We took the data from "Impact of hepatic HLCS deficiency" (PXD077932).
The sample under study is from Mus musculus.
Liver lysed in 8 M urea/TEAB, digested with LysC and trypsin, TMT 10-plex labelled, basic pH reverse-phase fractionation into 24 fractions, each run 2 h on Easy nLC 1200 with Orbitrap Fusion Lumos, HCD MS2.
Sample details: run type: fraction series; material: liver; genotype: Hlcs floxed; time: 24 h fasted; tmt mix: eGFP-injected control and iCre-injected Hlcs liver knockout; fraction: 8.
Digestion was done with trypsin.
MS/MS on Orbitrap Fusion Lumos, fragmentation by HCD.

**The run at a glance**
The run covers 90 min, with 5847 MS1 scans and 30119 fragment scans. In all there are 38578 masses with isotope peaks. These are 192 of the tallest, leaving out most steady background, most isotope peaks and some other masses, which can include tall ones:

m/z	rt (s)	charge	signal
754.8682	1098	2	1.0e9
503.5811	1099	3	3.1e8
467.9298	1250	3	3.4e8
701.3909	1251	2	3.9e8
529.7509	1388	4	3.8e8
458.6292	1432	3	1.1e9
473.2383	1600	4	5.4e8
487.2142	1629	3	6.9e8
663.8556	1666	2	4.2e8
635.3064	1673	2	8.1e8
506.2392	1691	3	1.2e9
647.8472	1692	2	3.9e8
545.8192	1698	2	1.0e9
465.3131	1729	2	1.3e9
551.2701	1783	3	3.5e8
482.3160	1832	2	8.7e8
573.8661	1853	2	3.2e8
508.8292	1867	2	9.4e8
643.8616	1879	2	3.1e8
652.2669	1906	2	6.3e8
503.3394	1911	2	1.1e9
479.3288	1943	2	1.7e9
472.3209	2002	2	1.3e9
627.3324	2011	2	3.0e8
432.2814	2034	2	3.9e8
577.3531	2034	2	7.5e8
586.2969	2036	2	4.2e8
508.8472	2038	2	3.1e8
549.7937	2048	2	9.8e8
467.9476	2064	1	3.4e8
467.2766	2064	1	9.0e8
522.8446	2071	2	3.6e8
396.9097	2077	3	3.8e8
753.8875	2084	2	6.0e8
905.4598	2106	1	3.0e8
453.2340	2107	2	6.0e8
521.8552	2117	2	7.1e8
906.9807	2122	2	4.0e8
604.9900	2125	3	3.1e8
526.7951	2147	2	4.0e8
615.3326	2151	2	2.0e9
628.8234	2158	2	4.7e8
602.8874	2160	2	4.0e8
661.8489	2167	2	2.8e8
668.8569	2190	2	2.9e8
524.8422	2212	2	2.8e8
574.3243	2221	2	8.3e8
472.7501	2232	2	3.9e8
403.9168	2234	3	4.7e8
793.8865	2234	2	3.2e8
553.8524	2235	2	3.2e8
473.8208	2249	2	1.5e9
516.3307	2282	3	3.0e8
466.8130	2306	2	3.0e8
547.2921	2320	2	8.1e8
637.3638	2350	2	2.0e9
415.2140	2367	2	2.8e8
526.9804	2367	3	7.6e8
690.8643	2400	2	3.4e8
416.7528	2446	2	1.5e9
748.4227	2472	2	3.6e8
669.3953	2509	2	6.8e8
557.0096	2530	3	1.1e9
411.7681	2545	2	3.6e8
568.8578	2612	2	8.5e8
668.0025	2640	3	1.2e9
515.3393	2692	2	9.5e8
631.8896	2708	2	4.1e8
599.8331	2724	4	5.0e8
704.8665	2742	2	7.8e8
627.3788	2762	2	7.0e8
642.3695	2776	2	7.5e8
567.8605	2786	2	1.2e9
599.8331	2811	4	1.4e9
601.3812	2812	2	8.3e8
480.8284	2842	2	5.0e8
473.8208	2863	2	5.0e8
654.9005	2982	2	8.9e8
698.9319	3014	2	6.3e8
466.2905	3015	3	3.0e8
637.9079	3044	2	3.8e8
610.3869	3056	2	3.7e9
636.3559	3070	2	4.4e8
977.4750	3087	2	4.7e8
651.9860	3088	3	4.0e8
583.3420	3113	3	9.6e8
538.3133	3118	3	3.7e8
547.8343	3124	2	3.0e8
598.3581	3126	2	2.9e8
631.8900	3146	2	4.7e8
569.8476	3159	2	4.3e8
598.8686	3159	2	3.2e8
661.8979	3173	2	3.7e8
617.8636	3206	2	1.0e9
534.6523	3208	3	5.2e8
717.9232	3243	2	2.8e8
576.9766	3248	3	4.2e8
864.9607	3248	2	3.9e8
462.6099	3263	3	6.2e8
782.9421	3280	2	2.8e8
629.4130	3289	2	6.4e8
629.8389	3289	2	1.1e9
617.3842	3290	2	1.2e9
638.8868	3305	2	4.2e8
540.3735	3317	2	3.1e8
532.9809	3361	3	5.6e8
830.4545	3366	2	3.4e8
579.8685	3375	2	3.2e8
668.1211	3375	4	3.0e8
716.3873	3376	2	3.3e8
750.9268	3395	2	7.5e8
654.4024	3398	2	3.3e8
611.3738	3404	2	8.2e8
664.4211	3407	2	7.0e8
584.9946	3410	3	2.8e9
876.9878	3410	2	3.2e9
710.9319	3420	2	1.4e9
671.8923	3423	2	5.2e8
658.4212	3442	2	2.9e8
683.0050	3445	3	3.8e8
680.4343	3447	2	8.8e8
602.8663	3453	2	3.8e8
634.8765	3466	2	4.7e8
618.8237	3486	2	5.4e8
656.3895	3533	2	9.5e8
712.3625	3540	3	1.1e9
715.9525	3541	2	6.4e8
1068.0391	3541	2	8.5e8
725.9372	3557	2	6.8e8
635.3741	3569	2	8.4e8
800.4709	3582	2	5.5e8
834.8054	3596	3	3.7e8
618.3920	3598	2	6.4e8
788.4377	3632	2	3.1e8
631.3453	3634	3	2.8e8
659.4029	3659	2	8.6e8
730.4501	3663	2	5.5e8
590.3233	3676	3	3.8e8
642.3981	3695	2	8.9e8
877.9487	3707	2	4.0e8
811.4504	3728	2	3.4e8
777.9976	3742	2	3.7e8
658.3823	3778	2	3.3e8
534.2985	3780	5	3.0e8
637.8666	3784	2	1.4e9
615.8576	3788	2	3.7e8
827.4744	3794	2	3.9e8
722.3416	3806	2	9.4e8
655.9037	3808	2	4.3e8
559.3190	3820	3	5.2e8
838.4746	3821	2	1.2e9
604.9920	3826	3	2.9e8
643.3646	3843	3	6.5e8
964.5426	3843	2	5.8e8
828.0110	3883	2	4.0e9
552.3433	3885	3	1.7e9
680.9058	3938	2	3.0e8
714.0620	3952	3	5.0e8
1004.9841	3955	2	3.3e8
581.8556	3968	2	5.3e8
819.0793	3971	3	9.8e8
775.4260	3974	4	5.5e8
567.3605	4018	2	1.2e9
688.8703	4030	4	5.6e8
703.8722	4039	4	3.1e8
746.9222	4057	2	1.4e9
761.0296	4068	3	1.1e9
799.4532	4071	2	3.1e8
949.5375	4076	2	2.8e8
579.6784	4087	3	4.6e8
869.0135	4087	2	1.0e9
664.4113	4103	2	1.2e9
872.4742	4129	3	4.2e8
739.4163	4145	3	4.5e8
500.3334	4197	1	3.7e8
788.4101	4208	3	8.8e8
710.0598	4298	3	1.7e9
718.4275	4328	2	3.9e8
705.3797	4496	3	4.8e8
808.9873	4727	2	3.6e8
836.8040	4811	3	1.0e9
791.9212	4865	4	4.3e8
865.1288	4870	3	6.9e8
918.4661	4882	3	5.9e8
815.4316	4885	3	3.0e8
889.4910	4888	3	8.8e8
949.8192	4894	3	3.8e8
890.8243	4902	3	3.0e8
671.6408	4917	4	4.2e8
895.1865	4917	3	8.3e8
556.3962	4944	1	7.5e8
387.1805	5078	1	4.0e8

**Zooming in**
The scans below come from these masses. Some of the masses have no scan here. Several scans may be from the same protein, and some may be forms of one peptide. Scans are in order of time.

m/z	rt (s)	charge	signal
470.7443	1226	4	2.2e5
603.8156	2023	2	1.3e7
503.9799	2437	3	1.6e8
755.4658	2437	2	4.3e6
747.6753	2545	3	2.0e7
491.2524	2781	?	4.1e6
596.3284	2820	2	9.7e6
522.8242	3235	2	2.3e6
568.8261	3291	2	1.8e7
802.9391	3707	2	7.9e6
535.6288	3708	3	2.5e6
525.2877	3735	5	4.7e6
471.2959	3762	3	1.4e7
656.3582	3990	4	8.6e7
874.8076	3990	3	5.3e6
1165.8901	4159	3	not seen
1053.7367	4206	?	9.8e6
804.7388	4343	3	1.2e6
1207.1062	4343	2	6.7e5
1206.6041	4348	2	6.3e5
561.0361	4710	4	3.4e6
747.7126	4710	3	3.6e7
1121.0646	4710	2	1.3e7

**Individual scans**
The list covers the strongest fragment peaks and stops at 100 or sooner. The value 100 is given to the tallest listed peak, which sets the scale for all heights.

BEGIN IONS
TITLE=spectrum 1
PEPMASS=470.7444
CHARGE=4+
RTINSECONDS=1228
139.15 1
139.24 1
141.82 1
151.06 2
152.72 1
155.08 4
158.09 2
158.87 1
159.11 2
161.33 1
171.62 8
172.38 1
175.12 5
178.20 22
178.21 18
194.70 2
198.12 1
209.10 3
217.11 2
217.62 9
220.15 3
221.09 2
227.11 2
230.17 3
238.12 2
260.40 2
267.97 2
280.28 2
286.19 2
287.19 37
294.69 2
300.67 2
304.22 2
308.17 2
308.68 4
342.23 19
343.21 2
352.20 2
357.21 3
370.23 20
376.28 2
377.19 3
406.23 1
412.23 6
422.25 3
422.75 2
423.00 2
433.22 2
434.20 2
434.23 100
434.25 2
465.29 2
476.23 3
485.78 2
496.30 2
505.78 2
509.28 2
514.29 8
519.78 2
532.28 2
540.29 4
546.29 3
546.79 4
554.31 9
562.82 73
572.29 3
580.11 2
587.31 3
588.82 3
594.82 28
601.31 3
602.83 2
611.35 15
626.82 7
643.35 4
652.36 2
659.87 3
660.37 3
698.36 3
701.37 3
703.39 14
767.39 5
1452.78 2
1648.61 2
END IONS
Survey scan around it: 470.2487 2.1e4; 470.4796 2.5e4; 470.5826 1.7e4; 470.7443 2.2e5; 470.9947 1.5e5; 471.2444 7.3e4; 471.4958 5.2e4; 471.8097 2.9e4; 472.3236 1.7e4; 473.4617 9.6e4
Shortlist: unassigned

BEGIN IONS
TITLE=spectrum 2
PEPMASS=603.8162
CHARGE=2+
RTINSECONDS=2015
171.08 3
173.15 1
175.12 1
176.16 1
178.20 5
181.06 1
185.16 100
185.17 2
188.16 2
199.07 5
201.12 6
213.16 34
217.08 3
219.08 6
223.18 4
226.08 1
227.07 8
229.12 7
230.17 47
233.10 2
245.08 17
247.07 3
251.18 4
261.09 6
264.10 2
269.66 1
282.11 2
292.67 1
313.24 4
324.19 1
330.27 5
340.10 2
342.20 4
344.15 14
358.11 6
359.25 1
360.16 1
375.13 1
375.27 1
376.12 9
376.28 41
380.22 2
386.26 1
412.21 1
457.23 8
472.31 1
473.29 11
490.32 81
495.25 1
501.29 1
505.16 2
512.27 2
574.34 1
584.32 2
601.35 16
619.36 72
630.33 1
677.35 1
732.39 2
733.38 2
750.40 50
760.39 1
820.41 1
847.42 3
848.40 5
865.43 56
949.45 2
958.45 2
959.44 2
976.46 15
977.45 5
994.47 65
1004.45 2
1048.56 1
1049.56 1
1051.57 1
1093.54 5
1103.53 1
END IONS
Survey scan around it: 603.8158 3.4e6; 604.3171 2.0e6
Shortlist:
1) LVEDMENK(+229.16)	very high, 99%
Source protein: F-actin-capping protein subunit beta (Capzb, P47757)
Peak labels: 185.16: a2, 490.32: y2, 619.36: y3, 994.47: y6, 865.43: y5, 750.40: y4, 230.17: tag ion, 376.28: y1, 213.16: b2, 245.08: int ED, 601.35: y3-H2O, 976.46: y6-H2O, 344.15: int VED, 473.29: y2-NH3, 376.12: int EDM, 227.07: int ED-H2O, 457.23: b4, 229.12: int VE, 219.08: int DM-CO, 261.09: int ME, 201.12: int VE-CO, 358.11: int EDM-H2O, 1093.54: y7, 977.45: y6-NH3, 848.40: y5-NH3, 342.20: b3, 247.07: int DM, 847.42: y5-H2O, 217.08: int ED-CO, 733.38: y4-NH3, 732.39: y4-H2O, 233.10: int ME-CO, 505.16: int EDME, 375.13: int MEN, 472.31: y2-H2O, 324.19: b3-H2O, 359.25: y1-NH3

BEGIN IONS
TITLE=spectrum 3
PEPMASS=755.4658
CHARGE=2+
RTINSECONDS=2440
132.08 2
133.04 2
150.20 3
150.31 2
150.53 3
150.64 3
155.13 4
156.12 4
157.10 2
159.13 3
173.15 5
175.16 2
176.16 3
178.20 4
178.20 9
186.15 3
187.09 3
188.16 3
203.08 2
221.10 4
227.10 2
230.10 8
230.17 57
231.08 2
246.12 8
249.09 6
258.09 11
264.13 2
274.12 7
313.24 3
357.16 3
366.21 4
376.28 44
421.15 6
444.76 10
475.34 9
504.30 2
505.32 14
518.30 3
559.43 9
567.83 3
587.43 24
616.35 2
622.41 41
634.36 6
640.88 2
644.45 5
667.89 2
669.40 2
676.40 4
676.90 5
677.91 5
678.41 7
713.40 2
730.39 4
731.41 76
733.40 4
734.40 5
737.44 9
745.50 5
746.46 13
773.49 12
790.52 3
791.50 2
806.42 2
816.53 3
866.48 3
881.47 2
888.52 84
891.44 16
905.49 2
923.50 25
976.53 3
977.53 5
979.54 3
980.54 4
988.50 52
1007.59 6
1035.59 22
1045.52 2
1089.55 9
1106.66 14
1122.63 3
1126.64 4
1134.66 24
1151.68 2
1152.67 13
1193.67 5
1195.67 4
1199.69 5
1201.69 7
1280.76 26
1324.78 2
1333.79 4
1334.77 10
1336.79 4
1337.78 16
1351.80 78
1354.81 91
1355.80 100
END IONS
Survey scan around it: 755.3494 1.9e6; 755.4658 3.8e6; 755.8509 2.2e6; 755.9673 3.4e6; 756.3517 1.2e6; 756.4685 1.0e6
Shortlist:
1) (+229.16)-K(+229.16)GEDFVK(+229.16)	very high, 99%
Source protein: Malate dehydrogenase, mitochondrial (Mdh2, P08249)
Peak labels: 888.52: b4, 230.17: tag ion, 376.28: y1, 622.41: y3, 923.50: y6, 1134.66: b6, 587.43: b1, 1035.59: b5, 1106.66: a6, 746.46: prec-H2O²⁺, 773.49: b3, 444.76: b4²⁺, 559.43: a1, 475.34: y2, 737.44: y4, 1007.59: a5, 745.50: a3, 644.45: b2, 518.30: b5²⁺, 567.83: b6²⁺, 866.48: y5, 905.49: y6-H2O

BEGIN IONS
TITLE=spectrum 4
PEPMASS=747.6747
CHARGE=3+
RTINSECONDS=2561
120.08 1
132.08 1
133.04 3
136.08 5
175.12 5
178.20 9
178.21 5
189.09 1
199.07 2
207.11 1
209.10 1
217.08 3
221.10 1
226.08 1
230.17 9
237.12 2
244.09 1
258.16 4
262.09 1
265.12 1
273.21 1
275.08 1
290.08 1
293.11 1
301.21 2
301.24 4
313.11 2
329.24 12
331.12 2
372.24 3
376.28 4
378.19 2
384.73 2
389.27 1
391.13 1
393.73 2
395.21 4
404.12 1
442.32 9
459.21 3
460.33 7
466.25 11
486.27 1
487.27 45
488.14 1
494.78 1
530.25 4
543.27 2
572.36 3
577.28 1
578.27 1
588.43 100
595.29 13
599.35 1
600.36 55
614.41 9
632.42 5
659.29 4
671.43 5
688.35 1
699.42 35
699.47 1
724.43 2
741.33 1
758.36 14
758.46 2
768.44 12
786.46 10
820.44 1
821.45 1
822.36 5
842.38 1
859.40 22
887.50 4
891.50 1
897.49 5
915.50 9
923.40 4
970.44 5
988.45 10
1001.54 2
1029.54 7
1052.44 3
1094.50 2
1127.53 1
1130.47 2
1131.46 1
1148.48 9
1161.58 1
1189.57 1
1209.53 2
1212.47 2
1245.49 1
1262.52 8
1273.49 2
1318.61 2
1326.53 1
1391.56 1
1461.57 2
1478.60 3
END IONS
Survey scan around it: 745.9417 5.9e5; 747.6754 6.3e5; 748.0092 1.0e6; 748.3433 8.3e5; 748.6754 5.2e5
Shortlist:
1) (+229.16)-AADLVSENC(+57.02)ETYEAHM(+15.99)R	very high, 99%
Source protein: Selenocysteine lyase (Scly, Q9JLI6)
Peak labels: 600.36: b4, 487.27: b3, 699.42: b5, 859.40: y7-CH4SO, 758.36: y6-CH4SO, 595.29: y5-CH4SO, 768.44: b6-H2O, 466.25: y4-CH4SO, 786.46: b6, 988.45: y8-CH4SO, 915.50: b7, 230.17: tag ion, 1148.48: y9-CH4SO, 1262.52: y10-CH4SO, 1029.54: b8, 897.49: b7-H2O, 136.08: immonium Y, 175.12: y1, 671.43: a5, 822.36: y6, 258.16: y2-CH4SO, 659.29: y5, 530.25: y4, 923.40: y7, 395.21: y3-CH4SO, 887.50: a7, 459.21: y3, 572.36: a4, 1478.60: y12-CH4SO, 1052.44: y8, 372.24: b2, 133.04: immonium C(cam), 301.21: b1, 331.12: int SEN, 1001.54: a8, 1212.47: y9, 1318.61: b10, 313.11: int SEN-H2O, 758.46: a6, 391.13: int C(+57.02)ET, 1326.53: y10, 273.21: a1, 1189.57: b9, 1391.56: y11-CH4SO, 1161.58: a9, 404.12: int ENC(+57.02)

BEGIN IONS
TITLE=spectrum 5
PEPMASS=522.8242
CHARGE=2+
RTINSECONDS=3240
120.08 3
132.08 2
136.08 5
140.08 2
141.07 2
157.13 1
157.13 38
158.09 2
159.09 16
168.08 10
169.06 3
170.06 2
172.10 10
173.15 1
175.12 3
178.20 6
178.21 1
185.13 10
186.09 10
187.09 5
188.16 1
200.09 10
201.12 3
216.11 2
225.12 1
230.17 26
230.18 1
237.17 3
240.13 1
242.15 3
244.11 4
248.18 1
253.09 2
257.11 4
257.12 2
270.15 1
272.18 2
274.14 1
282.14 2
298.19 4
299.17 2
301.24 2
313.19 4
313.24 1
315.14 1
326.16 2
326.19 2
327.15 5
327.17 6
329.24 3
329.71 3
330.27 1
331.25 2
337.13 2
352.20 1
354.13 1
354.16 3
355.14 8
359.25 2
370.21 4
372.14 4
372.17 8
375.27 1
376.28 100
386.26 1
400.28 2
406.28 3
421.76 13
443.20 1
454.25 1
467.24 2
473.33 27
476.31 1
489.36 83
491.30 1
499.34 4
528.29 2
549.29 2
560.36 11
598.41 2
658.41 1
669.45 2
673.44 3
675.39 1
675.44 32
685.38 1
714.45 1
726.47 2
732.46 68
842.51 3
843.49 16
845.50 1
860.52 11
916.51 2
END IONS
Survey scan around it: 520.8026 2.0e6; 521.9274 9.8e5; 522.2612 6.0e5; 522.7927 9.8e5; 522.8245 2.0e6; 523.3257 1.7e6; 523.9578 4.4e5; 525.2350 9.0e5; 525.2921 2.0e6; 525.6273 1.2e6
Shortlist:
1) AIQGWLK(+229.16)	high, 95%
Source protein: Triokinase/FMN cyclase (Tkfc, Q8VC30)
Peak labels: 376.28: y1, 489.36: y2, 732.46: y4, 157.13: a2, 675.44: y3, 230.17: tag ion, 159.09: immonium W, 843.49: y5-NH3, 860.52: y5, 186.09: int QG, 185.13: b2, 372.17: int QGW, 244.11: int GW, 313.19: b3, 370.21: b4, 242.15: int IQ, 158.09: int QG-CO, 299.17: int IQG, 216.11: int GW-CO, 359.25: y1-NH3, 714.45: y4-H2O, 658.41: y3-NH3, 352.20: b4-H2O

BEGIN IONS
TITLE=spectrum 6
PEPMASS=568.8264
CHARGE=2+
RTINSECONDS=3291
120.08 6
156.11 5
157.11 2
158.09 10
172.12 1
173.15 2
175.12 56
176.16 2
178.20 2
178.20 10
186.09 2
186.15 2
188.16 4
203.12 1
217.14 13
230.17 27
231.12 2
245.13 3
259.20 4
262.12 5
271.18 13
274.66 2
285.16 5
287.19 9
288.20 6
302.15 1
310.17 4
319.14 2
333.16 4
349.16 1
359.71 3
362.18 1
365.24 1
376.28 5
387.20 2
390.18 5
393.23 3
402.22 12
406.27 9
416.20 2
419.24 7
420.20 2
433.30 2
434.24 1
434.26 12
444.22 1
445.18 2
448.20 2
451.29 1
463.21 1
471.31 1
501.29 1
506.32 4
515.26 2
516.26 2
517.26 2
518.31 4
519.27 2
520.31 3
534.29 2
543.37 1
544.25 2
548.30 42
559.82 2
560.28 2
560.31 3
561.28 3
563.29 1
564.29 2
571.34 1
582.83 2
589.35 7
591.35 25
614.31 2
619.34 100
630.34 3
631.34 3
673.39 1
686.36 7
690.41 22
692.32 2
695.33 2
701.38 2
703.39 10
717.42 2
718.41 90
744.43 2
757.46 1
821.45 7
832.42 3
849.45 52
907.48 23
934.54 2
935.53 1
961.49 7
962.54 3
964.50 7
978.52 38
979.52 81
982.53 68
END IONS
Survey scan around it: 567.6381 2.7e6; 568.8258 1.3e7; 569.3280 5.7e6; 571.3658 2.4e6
Shortlist:
1) (+229.16)-GFNAVMIR	very high, 99%
Source protein: Mitochondrial carnitine/acylcarnitine carrier protein (Slc25a20, Q9Z2Z6)
Peak labels: 619.34: b4, 718.41: b5, 175.12: y1, 849.45: b6, 548.30: b3, 230.17: tag ion, 591.35: a4, 690.41: a5, 217.14: int MI-CO, 271.18: y2-NH3, 402.22: y3-NH3, 434.26: b2, 158.09: y1-NH3, 703.39: y6, 287.19: b1, 406.27: a2, 589.35: y5, 821.45: a6, 686.36: y6-NH3, 419.24: y3, 120.08: immonium F, 288.20: y2, 285.16: int NAV, 262.12: int FN, 333.16: int FNA, 259.20: a1, 518.31: y4, 245.13: int MI, 560.31: prec-NH3²⁺, 962.54: b7, 520.31: a3, 832.42: b6-NH3, 559.82: prec-H2O²⁺, 416.20: int NAVM, 701.38: b5-NH3, 231.12: int VM, 934.54: a7, 157.11: y1-H2O, 186.09: int NA, 302.15: int AVM, 501.29: y4-NH3, 203.12: int VM-CO

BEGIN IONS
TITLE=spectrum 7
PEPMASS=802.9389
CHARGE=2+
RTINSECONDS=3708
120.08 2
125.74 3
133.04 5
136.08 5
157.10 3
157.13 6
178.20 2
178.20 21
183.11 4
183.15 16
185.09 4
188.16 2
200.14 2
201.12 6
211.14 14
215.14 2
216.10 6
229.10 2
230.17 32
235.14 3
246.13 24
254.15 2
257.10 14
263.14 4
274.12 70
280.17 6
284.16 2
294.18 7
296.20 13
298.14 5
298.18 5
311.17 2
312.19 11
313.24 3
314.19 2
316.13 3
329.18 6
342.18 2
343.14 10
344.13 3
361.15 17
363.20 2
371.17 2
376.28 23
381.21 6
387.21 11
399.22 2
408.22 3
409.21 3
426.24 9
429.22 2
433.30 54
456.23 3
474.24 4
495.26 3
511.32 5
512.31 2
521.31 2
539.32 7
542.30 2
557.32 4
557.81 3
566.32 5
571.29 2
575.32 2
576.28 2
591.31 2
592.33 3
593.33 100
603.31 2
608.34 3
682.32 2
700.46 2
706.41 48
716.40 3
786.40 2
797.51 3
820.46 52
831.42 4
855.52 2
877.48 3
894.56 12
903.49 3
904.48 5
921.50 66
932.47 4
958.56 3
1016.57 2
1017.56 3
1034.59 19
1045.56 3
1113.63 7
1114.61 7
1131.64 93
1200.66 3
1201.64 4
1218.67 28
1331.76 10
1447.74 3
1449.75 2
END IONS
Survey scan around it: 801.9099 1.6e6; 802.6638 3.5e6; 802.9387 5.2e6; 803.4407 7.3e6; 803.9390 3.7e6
Shortlist:
1) LC(+57.02)LSPLTNLC(+57.02)GK(+229.16)	very high, 99%
Source protein: All-trans-retinol dehydrogenase [NAD(+)] ADH4 (Adh4, Q9QYY9)
Peak labels: 593.33: y3, 1131.64: y8, 274.12: b2, 921.50: y6, 433.30: y2, 820.46: y5, 706.41: y4, 230.17: tag ion, 1218.67: y9, 246.13: a2, 376.28: y1, 1034.59: y7, 361.15: int C(+57.02)LS, 183.15: int PL-CO, 211.14: int PL, 387.21: b3, 312.19: int PLT, 343.14: int C(+57.02)LS-H2O, 1331.76: y10, 426.24: int PLTN, 294.18: int PLT-H2O, 1113.63: y8-H2O, 539.32: int PLTNL, 1114.61: y8-NH3, 280.17: int LSP-H2O, 201.12: int LS, 329.18: int LTN, 216.10: int TN, 298.18: int LSP, 133.04: immonium C(cam), 566.32: y8²⁺, 904.48: y6-NH3, 557.32: y8-H2O²⁺, 1201.64: y9-NH3, 183.11: int LS-H2O, 185.09: int SP, 474.24: b4, 157.10: int SP-CO, 557.81: y8-NH3²⁺, 903.49: y6-H2O, 1017.56: y7-NH3, 456.23: b4-H2O, 1200.66: y9-H2O, 311.17: int LTN-H2O, 215.14: int LT, 575.32: y3-H2O, 399.22: int SPLT, 1016.57: y7-H2O, 571.29: b5

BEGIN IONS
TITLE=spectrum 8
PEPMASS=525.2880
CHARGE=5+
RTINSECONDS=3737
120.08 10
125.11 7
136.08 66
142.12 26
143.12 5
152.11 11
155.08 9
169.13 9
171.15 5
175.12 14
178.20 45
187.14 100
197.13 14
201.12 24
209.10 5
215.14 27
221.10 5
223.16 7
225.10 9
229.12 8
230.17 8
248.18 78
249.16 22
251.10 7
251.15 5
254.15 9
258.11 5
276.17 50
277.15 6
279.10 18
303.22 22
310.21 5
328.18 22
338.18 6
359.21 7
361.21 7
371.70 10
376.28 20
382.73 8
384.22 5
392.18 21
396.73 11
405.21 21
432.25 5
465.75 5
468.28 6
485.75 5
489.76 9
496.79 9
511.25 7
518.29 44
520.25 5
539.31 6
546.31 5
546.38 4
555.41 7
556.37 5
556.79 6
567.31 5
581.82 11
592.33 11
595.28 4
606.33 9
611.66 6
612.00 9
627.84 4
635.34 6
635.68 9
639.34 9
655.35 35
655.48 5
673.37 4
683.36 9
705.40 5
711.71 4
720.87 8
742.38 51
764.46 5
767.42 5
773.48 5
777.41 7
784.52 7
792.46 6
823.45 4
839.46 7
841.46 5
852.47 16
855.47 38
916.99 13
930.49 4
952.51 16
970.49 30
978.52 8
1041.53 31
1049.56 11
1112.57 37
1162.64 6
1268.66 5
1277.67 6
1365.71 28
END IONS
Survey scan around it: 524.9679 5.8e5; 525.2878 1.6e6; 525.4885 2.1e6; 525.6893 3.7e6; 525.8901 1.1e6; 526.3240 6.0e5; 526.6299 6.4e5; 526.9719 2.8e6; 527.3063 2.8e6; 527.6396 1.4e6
Shortlist:
1) (+229.16)-LTLYDIAHTPGVAADLSHIETR	very high, 99%
Source protein: Malate dehydrogenase, mitochondrial (Mdh2, P08249)
Peak labels: 136.08: immonium Y, 742.38: y6, 276.17: y2, 518.29: y4, 855.47: y7, 1112.57: y10, 655.35: y5, 1041.53: y9, 970.49: y8, 1365.71: y13, 328.18: y5²⁺, 405.21: y3, 392.18: int LYD, 175.12: y1, 371.70: y6²⁺, 683.36: y13²⁺, 254.15: int PGV, 230.17: tag ion, 511.25: int PGVAAD, 556.79: y10²⁺, 338.18: int LSH, 1268.66: y12, 485.75: y8²⁺, 258.11: int AAD

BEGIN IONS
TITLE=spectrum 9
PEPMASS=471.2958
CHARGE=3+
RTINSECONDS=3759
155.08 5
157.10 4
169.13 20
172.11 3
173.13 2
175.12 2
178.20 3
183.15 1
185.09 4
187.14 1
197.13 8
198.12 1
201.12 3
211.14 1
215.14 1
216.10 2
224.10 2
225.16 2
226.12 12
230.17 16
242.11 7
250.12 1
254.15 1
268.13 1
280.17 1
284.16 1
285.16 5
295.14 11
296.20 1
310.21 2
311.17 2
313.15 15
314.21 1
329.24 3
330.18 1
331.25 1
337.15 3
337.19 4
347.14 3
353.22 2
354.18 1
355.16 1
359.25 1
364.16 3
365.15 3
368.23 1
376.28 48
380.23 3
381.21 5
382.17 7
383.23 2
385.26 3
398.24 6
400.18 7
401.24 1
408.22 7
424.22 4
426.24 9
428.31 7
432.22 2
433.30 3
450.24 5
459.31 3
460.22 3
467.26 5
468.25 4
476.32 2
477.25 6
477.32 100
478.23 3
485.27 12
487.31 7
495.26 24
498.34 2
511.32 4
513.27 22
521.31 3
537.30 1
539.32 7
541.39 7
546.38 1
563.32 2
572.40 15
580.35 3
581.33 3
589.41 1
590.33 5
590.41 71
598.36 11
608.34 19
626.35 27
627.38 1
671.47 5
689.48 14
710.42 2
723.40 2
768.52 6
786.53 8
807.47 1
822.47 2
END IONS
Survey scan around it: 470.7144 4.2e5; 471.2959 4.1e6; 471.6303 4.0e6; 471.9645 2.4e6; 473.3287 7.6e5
Shortlist:
1) SPGASLLPVLTK(+229.16)	very high, 99%
Source protein: Triokinase/FMN cyclase (Tkfc, Q8VC30)
Peak labels: 477.32: y2, 590.41: y3, 376.28: y1, 626.35: b7, 495.26: b6-H2O, 513.27: b6, 169.13: int PV-CO, 608.34: b7-H2O, 230.17: tag ion, 572.40: y3-H2O, 313.15: b4, 689.48: y4, 226.12: int PGA, 485.27: a6, 598.36: a7, 295.14: b4-H2O, 426.24: int PGASL, 197.13: int PV, 786.53: y5, 539.32: int PGASLL, 242.11: b3, 400.18: b5, 382.17: b5-H2O, 768.52: y5-H2O, 671.47: y4-H2O, 155.08: int PG, 285.16: a4, 157.10: a2, 185.09: b2, 459.31: y2-H2O, 201.12: int SL, 385.26: y5-NH3²⁺, 173.13: int SL-CO, 224.10: b3-H2O, 498.34: y7-NH3²⁺, 723.40: b8, 216.10: int GAS, 310.21: int LPV, 822.47: b9, 314.21: int SLL, 211.14: int LP, 187.14: int LT-CO, 183.15: int LP-CO, 296.20: int SLL-H2O, 215.14: int LT, 359.25: y1-NH3

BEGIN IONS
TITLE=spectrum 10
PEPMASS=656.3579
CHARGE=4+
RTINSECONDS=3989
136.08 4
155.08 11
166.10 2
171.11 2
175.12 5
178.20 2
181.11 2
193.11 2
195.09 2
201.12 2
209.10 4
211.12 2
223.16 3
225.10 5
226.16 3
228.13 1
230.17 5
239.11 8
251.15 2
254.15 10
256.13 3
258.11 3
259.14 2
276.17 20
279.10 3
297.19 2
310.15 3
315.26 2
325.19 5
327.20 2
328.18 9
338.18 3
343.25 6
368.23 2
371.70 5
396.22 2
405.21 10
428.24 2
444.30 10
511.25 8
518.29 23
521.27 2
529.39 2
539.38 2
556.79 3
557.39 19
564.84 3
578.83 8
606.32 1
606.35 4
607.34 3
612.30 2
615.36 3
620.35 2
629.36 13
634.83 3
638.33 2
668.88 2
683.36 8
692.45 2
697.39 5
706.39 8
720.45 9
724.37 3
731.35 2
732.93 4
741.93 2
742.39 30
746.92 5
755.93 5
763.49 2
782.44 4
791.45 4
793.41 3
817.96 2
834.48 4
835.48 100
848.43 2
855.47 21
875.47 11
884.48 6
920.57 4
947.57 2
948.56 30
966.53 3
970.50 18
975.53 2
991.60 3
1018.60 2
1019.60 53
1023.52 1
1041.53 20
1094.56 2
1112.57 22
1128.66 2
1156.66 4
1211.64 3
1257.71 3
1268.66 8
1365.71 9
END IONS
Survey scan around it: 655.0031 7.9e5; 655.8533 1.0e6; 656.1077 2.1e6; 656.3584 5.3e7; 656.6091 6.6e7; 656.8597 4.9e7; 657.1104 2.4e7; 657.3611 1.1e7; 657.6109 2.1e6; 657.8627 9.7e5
The same neutral mass as scan 8, at another charge, but 4 min later. Shared peaks include that scan's y7, y8, y9, y10, y10²⁺, y12, y13 and y13²⁺.
Shortlist:
1) (+229.16)-LTLYDIAHTPGVAADLSHIETR	very high, 99%
Source protein: Malate dehydrogenase, mitochondrial (Mdh2, P08249)
Peak labels: 835.48: b5, 1019.60: b7, 948.56: b6, 742.39: y6, 518.29: y4, 1112.57: y10, 855.47: y7, 276.17: y2, 1041.53: y9, 557.39: b3, 970.50: y8, 629.36: b9²⁺, 155.08: int PG, 875.47: b15-H2O²⁺, 405.21: y3, 254.15: int PGV, 444.30: b2, 720.45: b4, 1365.71: y13, 328.18: y5²⁺, 511.25: int PGVAAD, 1268.66: y12, 578.83: b8²⁺, 239.11: int HT, 706.39: b11²⁺, 683.36: y13²⁺, 343.25: b1, 884.48: b15²⁺, 755.93: b12²⁺, 746.92: b12-H2O²⁺, 325.19: int PGVA, 697.39: b11-H2O²⁺, 175.12: y1, 371.70: y6²⁺, 225.10: int SH, 230.17: tag ion, 209.10: int AH, 782.44: b13-H2O²⁺, 791.45: b13²⁺, 136.08: immonium Y, 920.57: a6, 1156.66: b8, 556.79: y10²⁺, 724.37: y6-H2O, 793.41: y15-H2O²⁺, 338.18: int LSH, 310.15: int AHT, 991.60: a7, 256.13: int TPG, 223.16: int HI-CO, 1211.64: y11, 279.10: int YD, 258.11: int AAD, 1257.71: b9, 634.83: y12²⁺, 668.88: b10-H2O²⁺, 396.22: int PGVAA, 315.26: a1, 251.15: int HI, 259.14: y2-NH3, 521.27: y9²⁺, 529.39: a3, 975.53: b17-H2O²⁺, 817.96: b14-H2O²⁺, 171.11: int VA, 211.12: int HT-CO, 428.24: y7²⁺, 620.35: b9-H2O²⁺, 692.45: a4, 539.38: b3-H2O, 1094.56: y10-H2O, 201.12: int LS, 638.33: y5-NH3, 181.11: int AH-CO, 1128.66: a8, 606.32: y11²⁺, 1023.52: y9-H2O, 228.13: int GVA

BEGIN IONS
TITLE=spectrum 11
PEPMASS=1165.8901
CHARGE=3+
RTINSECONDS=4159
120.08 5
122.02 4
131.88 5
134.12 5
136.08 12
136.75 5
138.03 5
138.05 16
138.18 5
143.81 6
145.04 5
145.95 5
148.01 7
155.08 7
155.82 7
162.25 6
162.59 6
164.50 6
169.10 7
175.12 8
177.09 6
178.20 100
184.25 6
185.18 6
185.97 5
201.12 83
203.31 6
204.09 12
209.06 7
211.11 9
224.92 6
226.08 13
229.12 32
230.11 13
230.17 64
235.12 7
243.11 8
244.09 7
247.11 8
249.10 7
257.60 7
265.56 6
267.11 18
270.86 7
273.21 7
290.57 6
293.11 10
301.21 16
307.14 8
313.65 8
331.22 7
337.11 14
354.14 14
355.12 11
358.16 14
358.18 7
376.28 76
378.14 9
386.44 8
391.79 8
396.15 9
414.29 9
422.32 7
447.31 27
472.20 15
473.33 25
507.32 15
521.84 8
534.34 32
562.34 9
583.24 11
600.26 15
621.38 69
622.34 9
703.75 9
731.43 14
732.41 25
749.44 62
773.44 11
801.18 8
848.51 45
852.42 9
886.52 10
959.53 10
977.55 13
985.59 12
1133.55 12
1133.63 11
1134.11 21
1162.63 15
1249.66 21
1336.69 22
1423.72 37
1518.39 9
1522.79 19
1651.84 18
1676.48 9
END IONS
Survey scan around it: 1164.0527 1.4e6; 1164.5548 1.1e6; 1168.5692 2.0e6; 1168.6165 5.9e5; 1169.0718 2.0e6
Shortlist: no confident match

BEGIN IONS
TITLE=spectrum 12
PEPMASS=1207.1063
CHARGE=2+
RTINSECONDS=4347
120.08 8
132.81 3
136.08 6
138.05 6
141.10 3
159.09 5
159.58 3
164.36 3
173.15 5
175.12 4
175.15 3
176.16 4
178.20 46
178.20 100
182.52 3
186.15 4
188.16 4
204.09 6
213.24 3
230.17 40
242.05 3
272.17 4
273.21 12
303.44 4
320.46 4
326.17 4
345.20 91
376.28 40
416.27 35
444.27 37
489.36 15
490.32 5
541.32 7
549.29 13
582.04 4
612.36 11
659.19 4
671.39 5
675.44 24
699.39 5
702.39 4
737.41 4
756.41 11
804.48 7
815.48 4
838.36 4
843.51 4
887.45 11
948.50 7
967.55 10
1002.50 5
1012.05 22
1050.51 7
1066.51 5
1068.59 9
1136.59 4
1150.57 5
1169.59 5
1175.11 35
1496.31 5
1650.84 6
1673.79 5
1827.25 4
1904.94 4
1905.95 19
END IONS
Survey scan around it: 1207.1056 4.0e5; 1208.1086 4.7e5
Shortlist:
1) (+229.16)-DVPASGMYFM(+15.99)TYEWLK(+229.16) with an M+1 precursor	high, 95%
Source protein: Mitochondrial carnitine/acylcarnitine carrier protein (Slc25a20, Q9Z2Z6)
Peak labels: 345.20: b1, 230.17: tag ion, 376.28: y1, 444.27: b2, 416.27: a2, 675.44: y3, 1905.95: y14-CH4SO isotope, 489.36: y2, 612.36: b4, 756.41: b6, 887.45: b7, 967.55: y5, 1068.59: y6, 120.08: immonium F, 541.32: b3, 804.48: y4, 1050.51: b8, 136.08: immonium Y, 159.09: immonium W, 699.39: b5, 671.39: a5, 1904.94: y14-CH4SO

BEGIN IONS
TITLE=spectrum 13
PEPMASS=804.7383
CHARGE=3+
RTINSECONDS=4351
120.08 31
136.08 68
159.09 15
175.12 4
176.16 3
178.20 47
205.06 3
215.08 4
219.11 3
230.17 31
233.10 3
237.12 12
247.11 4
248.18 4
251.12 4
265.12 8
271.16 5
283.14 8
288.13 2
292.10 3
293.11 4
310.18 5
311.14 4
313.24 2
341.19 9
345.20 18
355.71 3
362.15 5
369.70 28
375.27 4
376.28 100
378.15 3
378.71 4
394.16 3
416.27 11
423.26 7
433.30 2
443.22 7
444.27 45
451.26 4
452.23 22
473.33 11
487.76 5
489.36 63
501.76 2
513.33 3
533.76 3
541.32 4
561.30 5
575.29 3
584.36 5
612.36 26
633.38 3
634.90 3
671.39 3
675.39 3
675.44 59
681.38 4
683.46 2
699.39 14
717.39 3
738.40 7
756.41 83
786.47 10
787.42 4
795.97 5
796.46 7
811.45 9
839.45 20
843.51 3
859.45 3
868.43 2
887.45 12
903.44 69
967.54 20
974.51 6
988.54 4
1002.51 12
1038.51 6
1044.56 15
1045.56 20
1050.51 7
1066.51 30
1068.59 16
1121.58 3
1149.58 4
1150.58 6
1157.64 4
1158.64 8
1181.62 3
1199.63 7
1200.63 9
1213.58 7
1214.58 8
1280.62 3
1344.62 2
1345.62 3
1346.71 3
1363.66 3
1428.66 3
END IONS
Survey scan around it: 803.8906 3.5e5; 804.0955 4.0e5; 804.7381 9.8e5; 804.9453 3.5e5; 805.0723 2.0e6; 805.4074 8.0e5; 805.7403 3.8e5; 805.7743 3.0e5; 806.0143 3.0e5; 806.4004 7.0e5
Shortlist:
1) (+229.16)-DVPASGM(+15.99)YFMTYEWLK(+229.16)	very high, 99%
Source protein: Mitochondrial carnitine/acylcarnitine carrier protein (Slc25a20, Q9Z2Z6)
Peak labels: 376.28: y1, 756.41: b6, 903.44: b7, 136.08: immonium Y, 489.36: y2, 675.44: y3, 444.27: b2, 230.17: tag ion, 120.08: immonium F, 1066.51: b8, 612.36: b4, 839.45: b7-CH4SO, 967.54: y5, 345.20: b1, 1068.59: y6, 159.09: immonium W, 699.39: b5, 237.12: int TY-CO, 1002.51: b8-CH4SO, 416.27: a2, 786.47: y4-H2O, 1200.63: y7 isotope, 283.14: int YF-CO, 1214.58: b9 isotope, 265.12: int TY, 1199.63: y7, 738.40: b6-H2O, 1213.58: b9, 1038.51: a8, 1150.58: b9-CH4SO isotope, 584.36: a4, 1149.58: b9-CH4SO, 293.11: int YE, 215.08: int MT-H2O, 247.11: int TY-H2O, 311.14: int YF, 541.32: b3, 681.38: b5-H2O, 292.10: int SGM(+15.99), 205.06: int GM(+15.99), 1280.62: b10-CH4SO, 1345.62: b10 isotope, 233.10: int MT, 1346.71: y8, 671.39: a5, 394.16: int TYE, 1181.62: y7-H2O, 1344.62: b10

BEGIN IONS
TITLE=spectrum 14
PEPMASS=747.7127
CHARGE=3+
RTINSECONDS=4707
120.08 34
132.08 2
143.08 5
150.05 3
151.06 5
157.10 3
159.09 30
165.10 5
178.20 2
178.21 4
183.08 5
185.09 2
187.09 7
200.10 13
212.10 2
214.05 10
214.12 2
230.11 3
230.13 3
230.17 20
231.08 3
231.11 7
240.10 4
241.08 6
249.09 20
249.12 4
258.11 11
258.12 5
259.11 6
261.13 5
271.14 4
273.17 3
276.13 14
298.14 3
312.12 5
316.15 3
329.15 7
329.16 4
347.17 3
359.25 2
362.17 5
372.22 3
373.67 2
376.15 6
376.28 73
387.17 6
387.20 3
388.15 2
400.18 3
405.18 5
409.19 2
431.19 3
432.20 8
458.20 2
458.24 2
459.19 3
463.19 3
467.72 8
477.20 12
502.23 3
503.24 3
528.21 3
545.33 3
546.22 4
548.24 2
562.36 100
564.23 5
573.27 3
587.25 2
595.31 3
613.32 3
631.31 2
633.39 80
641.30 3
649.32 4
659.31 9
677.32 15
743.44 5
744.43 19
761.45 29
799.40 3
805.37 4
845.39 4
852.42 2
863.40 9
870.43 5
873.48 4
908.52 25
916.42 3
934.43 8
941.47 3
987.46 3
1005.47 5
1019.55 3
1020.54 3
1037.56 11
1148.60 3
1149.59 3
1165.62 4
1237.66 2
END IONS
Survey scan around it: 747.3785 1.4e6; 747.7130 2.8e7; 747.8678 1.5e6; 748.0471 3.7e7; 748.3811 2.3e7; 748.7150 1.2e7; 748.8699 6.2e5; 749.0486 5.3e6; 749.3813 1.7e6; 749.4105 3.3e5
Shortlist:
1) TM(+15.99)LDSLWAAAQEFQAWK(+229.16)	very high, 99%
Source protein: Triokinase/FMN cyclase (Tkfc, Q8VC30)
Peak labels: 562.36: y2, 633.39: y3, 376.28: y1, 120.08: immonium F, 159.09: immonium W, 761.45: y4, 908.52: y5, 230.17: tag ion, 249.09: b2, 744.43: y4-NH3, 677.32: b6, 276.13: int FQ, 200.10: int AQ, 477.20: b4, 258.11: int QE, 1037.56: y6, 659.31: b6-H2O, 863.40: b7, 934.43: b8, 329.15: int AQE, 387.17: int QEF-H2O, 376.15: int M(+15.99)LD, 405.18: int QEF, 143.08: int AA, 362.17: b3, 870.43: b8-CH4SO, 564.23: b5, 743.44: y4-H2O, 258.12: int WA, 1005.47: b9, 261.13: int M(+15.99)L, 546.22: b5-H2O, 845.39: b7-H2O, 271.14: int AAQ, 240.10: int QE-H2O, 649.32: a6, 1165.62: y7, 329.16: int WAA, 273.17: y2-NH3²⁺, 298.14: int LDS-H2O, 916.42: b8-H2O, 230.11: int QE-CO, 987.46: b9-H2O, 1020.54: y6-NH3, 459.19: b4-H2O, 941.47: b9-CH4SO, 1149.59: y7-NH3 isotope, 347.17: int FQA, 502.23: int DSLW, 1148.60: y7-NH3, 400.18: int AAQE, 613.32: b6-CH4SO, 316.15: int LDS, 1019.55: y6-H2O, 799.40: b7-CH4SO, 231.08: b2-H2O, 545.33: y2-NH3, 230.13: int WA-CO, 463.19: int M(+15.99)LDS, 387.20: int SLW, 359.25: y1-NH3, 458.24: int SLWA, 214.12: int AAA, 185.09: b2-CH4SO

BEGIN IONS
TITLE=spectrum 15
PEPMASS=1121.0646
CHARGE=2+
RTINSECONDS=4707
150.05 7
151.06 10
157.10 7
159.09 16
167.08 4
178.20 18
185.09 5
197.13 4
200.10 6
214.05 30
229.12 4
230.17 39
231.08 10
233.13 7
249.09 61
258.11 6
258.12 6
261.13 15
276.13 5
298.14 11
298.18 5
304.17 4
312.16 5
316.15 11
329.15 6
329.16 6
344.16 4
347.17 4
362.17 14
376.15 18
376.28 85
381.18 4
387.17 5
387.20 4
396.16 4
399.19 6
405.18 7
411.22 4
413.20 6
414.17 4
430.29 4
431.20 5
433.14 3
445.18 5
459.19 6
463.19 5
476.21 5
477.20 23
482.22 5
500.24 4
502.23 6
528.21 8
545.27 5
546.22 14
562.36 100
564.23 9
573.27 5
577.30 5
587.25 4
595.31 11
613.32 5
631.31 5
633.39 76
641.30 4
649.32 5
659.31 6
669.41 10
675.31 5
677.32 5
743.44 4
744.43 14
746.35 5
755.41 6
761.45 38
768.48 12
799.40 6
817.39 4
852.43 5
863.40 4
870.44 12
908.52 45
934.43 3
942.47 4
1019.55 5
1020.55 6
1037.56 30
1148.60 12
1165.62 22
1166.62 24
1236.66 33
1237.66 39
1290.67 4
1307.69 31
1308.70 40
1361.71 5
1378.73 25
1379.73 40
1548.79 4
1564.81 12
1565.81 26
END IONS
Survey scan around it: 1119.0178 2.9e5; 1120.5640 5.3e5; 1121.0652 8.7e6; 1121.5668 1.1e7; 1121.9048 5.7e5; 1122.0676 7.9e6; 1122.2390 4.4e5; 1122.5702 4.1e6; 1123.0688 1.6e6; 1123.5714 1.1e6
Same neutral mass as scan 14, in a different charge state and at about the same time. The peaks in common include that scan's b8, y1, y2, y3, y4, y5, y6 and y7.
Shortlist:
1) TM(+15.99)LDSLWAAAQEFQAWK(+229.16)	very high, 99%
Source protein: Triokinase/FMN cyclase (Tkfc, Q8VC30)
Peak labels: 562.36: y2, 376.28: y1, 633.39: y3, 249.09: b2, 908.52: y5, 1308.70: y9 isotope, 1379.73: y10 isotope, 230.17: tag ion, 1237.66: y8 isotope, 761.45: y4, 1236.66: y8, 1307.69: y9, 1037.56: y6, 1378.73: y10, 1166.62: y7 isotope, 477.20: b4, 1165.62: y7, 376.15: int M(+15.99)LD, 159.09: immonium W, 261.13: int M(+15.99)L, 744.43: y4-NH3, 362.17: b3, 546.22: b5-H2O, 870.44: b8-CH4SO, 1148.60: y7-NH3, 1564.81: y11, 316.15: int LDS, 298.14: int LDS-H2O, 231.08: b2-H2O, 564.23: b5, 233.13: int M(+15.99)L-CO, 405.18: int QEF, 413.20: b4-CH4SO, 200.10: int AQ, 459.19: b4-H2O, 329.15: int AQE, 799.40: b7-CH4SO, 329.16: int WAA, 502.23: int DSLW, 258.12: int WA, 258.11: int QE, 1020.55: y6-H2O isotope, 659.31: b6-H2O, 677.32: b6, 185.09: b2-CH4SO, 276.13: int FQ, 1019.55: y6-H2O, 613.32: b6-CH4SO, 463.19: int M(+15.99)LDS, 387.17: int QEF-H2O, 649.32: a6, 1361.71: y10-NH3, 476.21: int AQEF, 298.18: b3-CH4SO, 229.12: int LD, 344.16: b3-H2O, 387.20: int SLW, 743.44: y4-H2O, 1290.67: y9-NH3, 500.24: b5-CH4SO, 863.40: b7, 347.17: int FQA, 934.43: b8

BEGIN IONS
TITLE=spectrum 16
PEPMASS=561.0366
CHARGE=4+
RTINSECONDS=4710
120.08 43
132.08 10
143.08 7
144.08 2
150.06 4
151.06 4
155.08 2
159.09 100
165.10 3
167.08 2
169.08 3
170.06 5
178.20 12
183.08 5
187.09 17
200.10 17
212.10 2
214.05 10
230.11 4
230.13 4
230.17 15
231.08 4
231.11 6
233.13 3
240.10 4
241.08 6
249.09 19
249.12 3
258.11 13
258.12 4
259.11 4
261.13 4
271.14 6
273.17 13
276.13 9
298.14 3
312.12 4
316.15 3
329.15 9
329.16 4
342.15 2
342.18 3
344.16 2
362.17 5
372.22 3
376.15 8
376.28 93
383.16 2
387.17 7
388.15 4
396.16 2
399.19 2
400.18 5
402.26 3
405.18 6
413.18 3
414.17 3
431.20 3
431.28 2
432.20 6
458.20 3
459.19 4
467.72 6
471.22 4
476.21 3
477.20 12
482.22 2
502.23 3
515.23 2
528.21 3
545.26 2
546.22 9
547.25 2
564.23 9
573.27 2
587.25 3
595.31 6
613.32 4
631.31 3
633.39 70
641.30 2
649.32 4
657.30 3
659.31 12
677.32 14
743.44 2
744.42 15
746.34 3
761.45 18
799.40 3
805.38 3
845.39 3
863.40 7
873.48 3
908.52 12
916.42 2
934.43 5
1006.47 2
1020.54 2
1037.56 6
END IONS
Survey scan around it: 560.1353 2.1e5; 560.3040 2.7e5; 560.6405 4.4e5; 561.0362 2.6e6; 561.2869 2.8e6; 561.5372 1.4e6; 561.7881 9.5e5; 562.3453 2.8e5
Same neutral mass as scan 14, at another charge and at about the same time. The peaks in common include that scan's b6, b7, b8, y1, y3, y4, y5 and y6.
Shortlist:
1) TM(+15.99)LDSLWAAAQEFQAWK(+229.16)	very high, 99%
Source protein: Triokinase/FMN cyclase (Tkfc, Q8VC30)
Peak labels: 159.09: immonium W, 376.28: y1, 633.39: y3, 120.08: immonium F, 249.09: b2, 761.45: y4, 200.10: int AQ, 230.17: tag ion, 744.42: y4-NH3, 677.32: b6, 273.17: y2-NH3²⁺, 258.11: int QE, 908.52: y5, 477.20: b4, 659.31: b6-H2O, 329.15: int AQE, 276.13: int FQ, 564.23: b5, 546.22: b5-H2O, 376.15: int M(+15.99)LD, 143.08: int AA, 387.17: int QEF-H2O, 863.40: b7, 405.18: int QEF, 271.14: int AAQ, 1037.56: y6, 362.17: b3, 934.43: b8, 400.18: int AAQE, 240.10: int QE-H2O, 459.19: b4-H2O, 613.32: b6-CH4SO, 258.12: int WA, 329.16: int WAA, 649.32: a6, 230.11: int QE-CO, 261.13: int M(+15.99)L, 230.13: int WA-CO, 231.08: b2-H2O, 845.39: b7-H2O, 502.23: int DSLW, 298.14: int LDS-H2O, 316.15: int LDS, 233.13: int M(+15.99)L-CO, 476.21: int AQEF, 342.18: int AAAQ, 799.40: b7-CH4SO, 916.42: b8-H2O, 743.44: y4-H2O, 1020.54: y6-NH3, 344.16: b3-H2O

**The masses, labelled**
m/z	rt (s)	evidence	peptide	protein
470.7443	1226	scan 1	unknown	-
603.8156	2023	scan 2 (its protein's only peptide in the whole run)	LVEDMENK(+229.16)	Capzb (rests on one peptide)
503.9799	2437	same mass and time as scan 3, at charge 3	(+229.16)-K(+229.16)GEDFVK(+229.16)	Mdh2
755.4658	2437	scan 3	(+229.16)-K(+229.16)GEDFVK(+229.16)	Mdh2
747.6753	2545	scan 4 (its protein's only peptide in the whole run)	(+229.16)-AADLVSENC(+57.02)ETYEAHM(+15.99)R	Scly (rests on one peptide)
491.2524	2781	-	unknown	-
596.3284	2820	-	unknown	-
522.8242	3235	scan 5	AIQGWLK(+229.16)	Tkfc
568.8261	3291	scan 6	(+229.16)-GFNAVMIR	Slc25a20
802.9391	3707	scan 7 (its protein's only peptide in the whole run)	LC(+57.02)LSPLTNLC(+57.02)GK(+229.16)	Adh4 (rests on one peptide)
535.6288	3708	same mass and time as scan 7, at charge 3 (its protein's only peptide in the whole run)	LC(+57.02)LSPLTNLC(+57.02)GK(+229.16)	Adh4 (rests on one peptide)
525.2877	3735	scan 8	(+229.16)-LTLYDIAHTPGVAADLSHIETR	Mdh2
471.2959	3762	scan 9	SPGASLLPVLTK(+229.16)	Tkfc
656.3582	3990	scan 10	(+229.16)-LTLYDIAHTPGVAADLSHIETR	Mdh2
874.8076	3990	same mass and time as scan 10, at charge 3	(+229.16)-LTLYDIAHTPGVAADLSHIETR	Mdh2
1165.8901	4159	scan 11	unknown	-
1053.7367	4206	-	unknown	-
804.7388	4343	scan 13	(+229.16)-DVPASGM(+15.99)YFMTYEWLK(+229.16)	Slc25a20
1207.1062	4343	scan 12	(+229.16)-DVPASGMYFM(+15.99)TYEWLK(+229.16) with an M+1 precursor	Slc25a20
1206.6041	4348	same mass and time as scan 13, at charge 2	(+229.16)-DVPASGM(+15.99)YFMTYEWLK(+229.16)	Slc25a20
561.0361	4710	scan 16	TM(+15.99)LDSLWAAAQEFQAWK(+229.16)	Tkfc
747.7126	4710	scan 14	TM(+15.99)LDSLWAAAQEFQAWK(+229.16)	Tkfc
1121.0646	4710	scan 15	TM(+15.99)LDSLWAAAQEFQAWK(+229.16)	Tkfc

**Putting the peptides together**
- Scans 3, 8 and 10: 2 peptides of Malate dehydrogenase, mitochondrial (Mdh2, P08249). These scans cover residues 53-74 and 329-335 of its 338 residues.
- Scans 5, 9, 14, 15 and 16: 3 peptides of Triokinase/FMN cyclase (Tkfc, Q8VC30). These scans cover residues 414-420 and 494-522 of its 578 residues.
- Scans 6, 12 and 13: 2 peptides of Mitochondrial carnitine/acylcarnitine carrier protein (Slc25a20, Q9Z2Z6). These scans cover residues 179-194 and 268-275 of its 301 residues.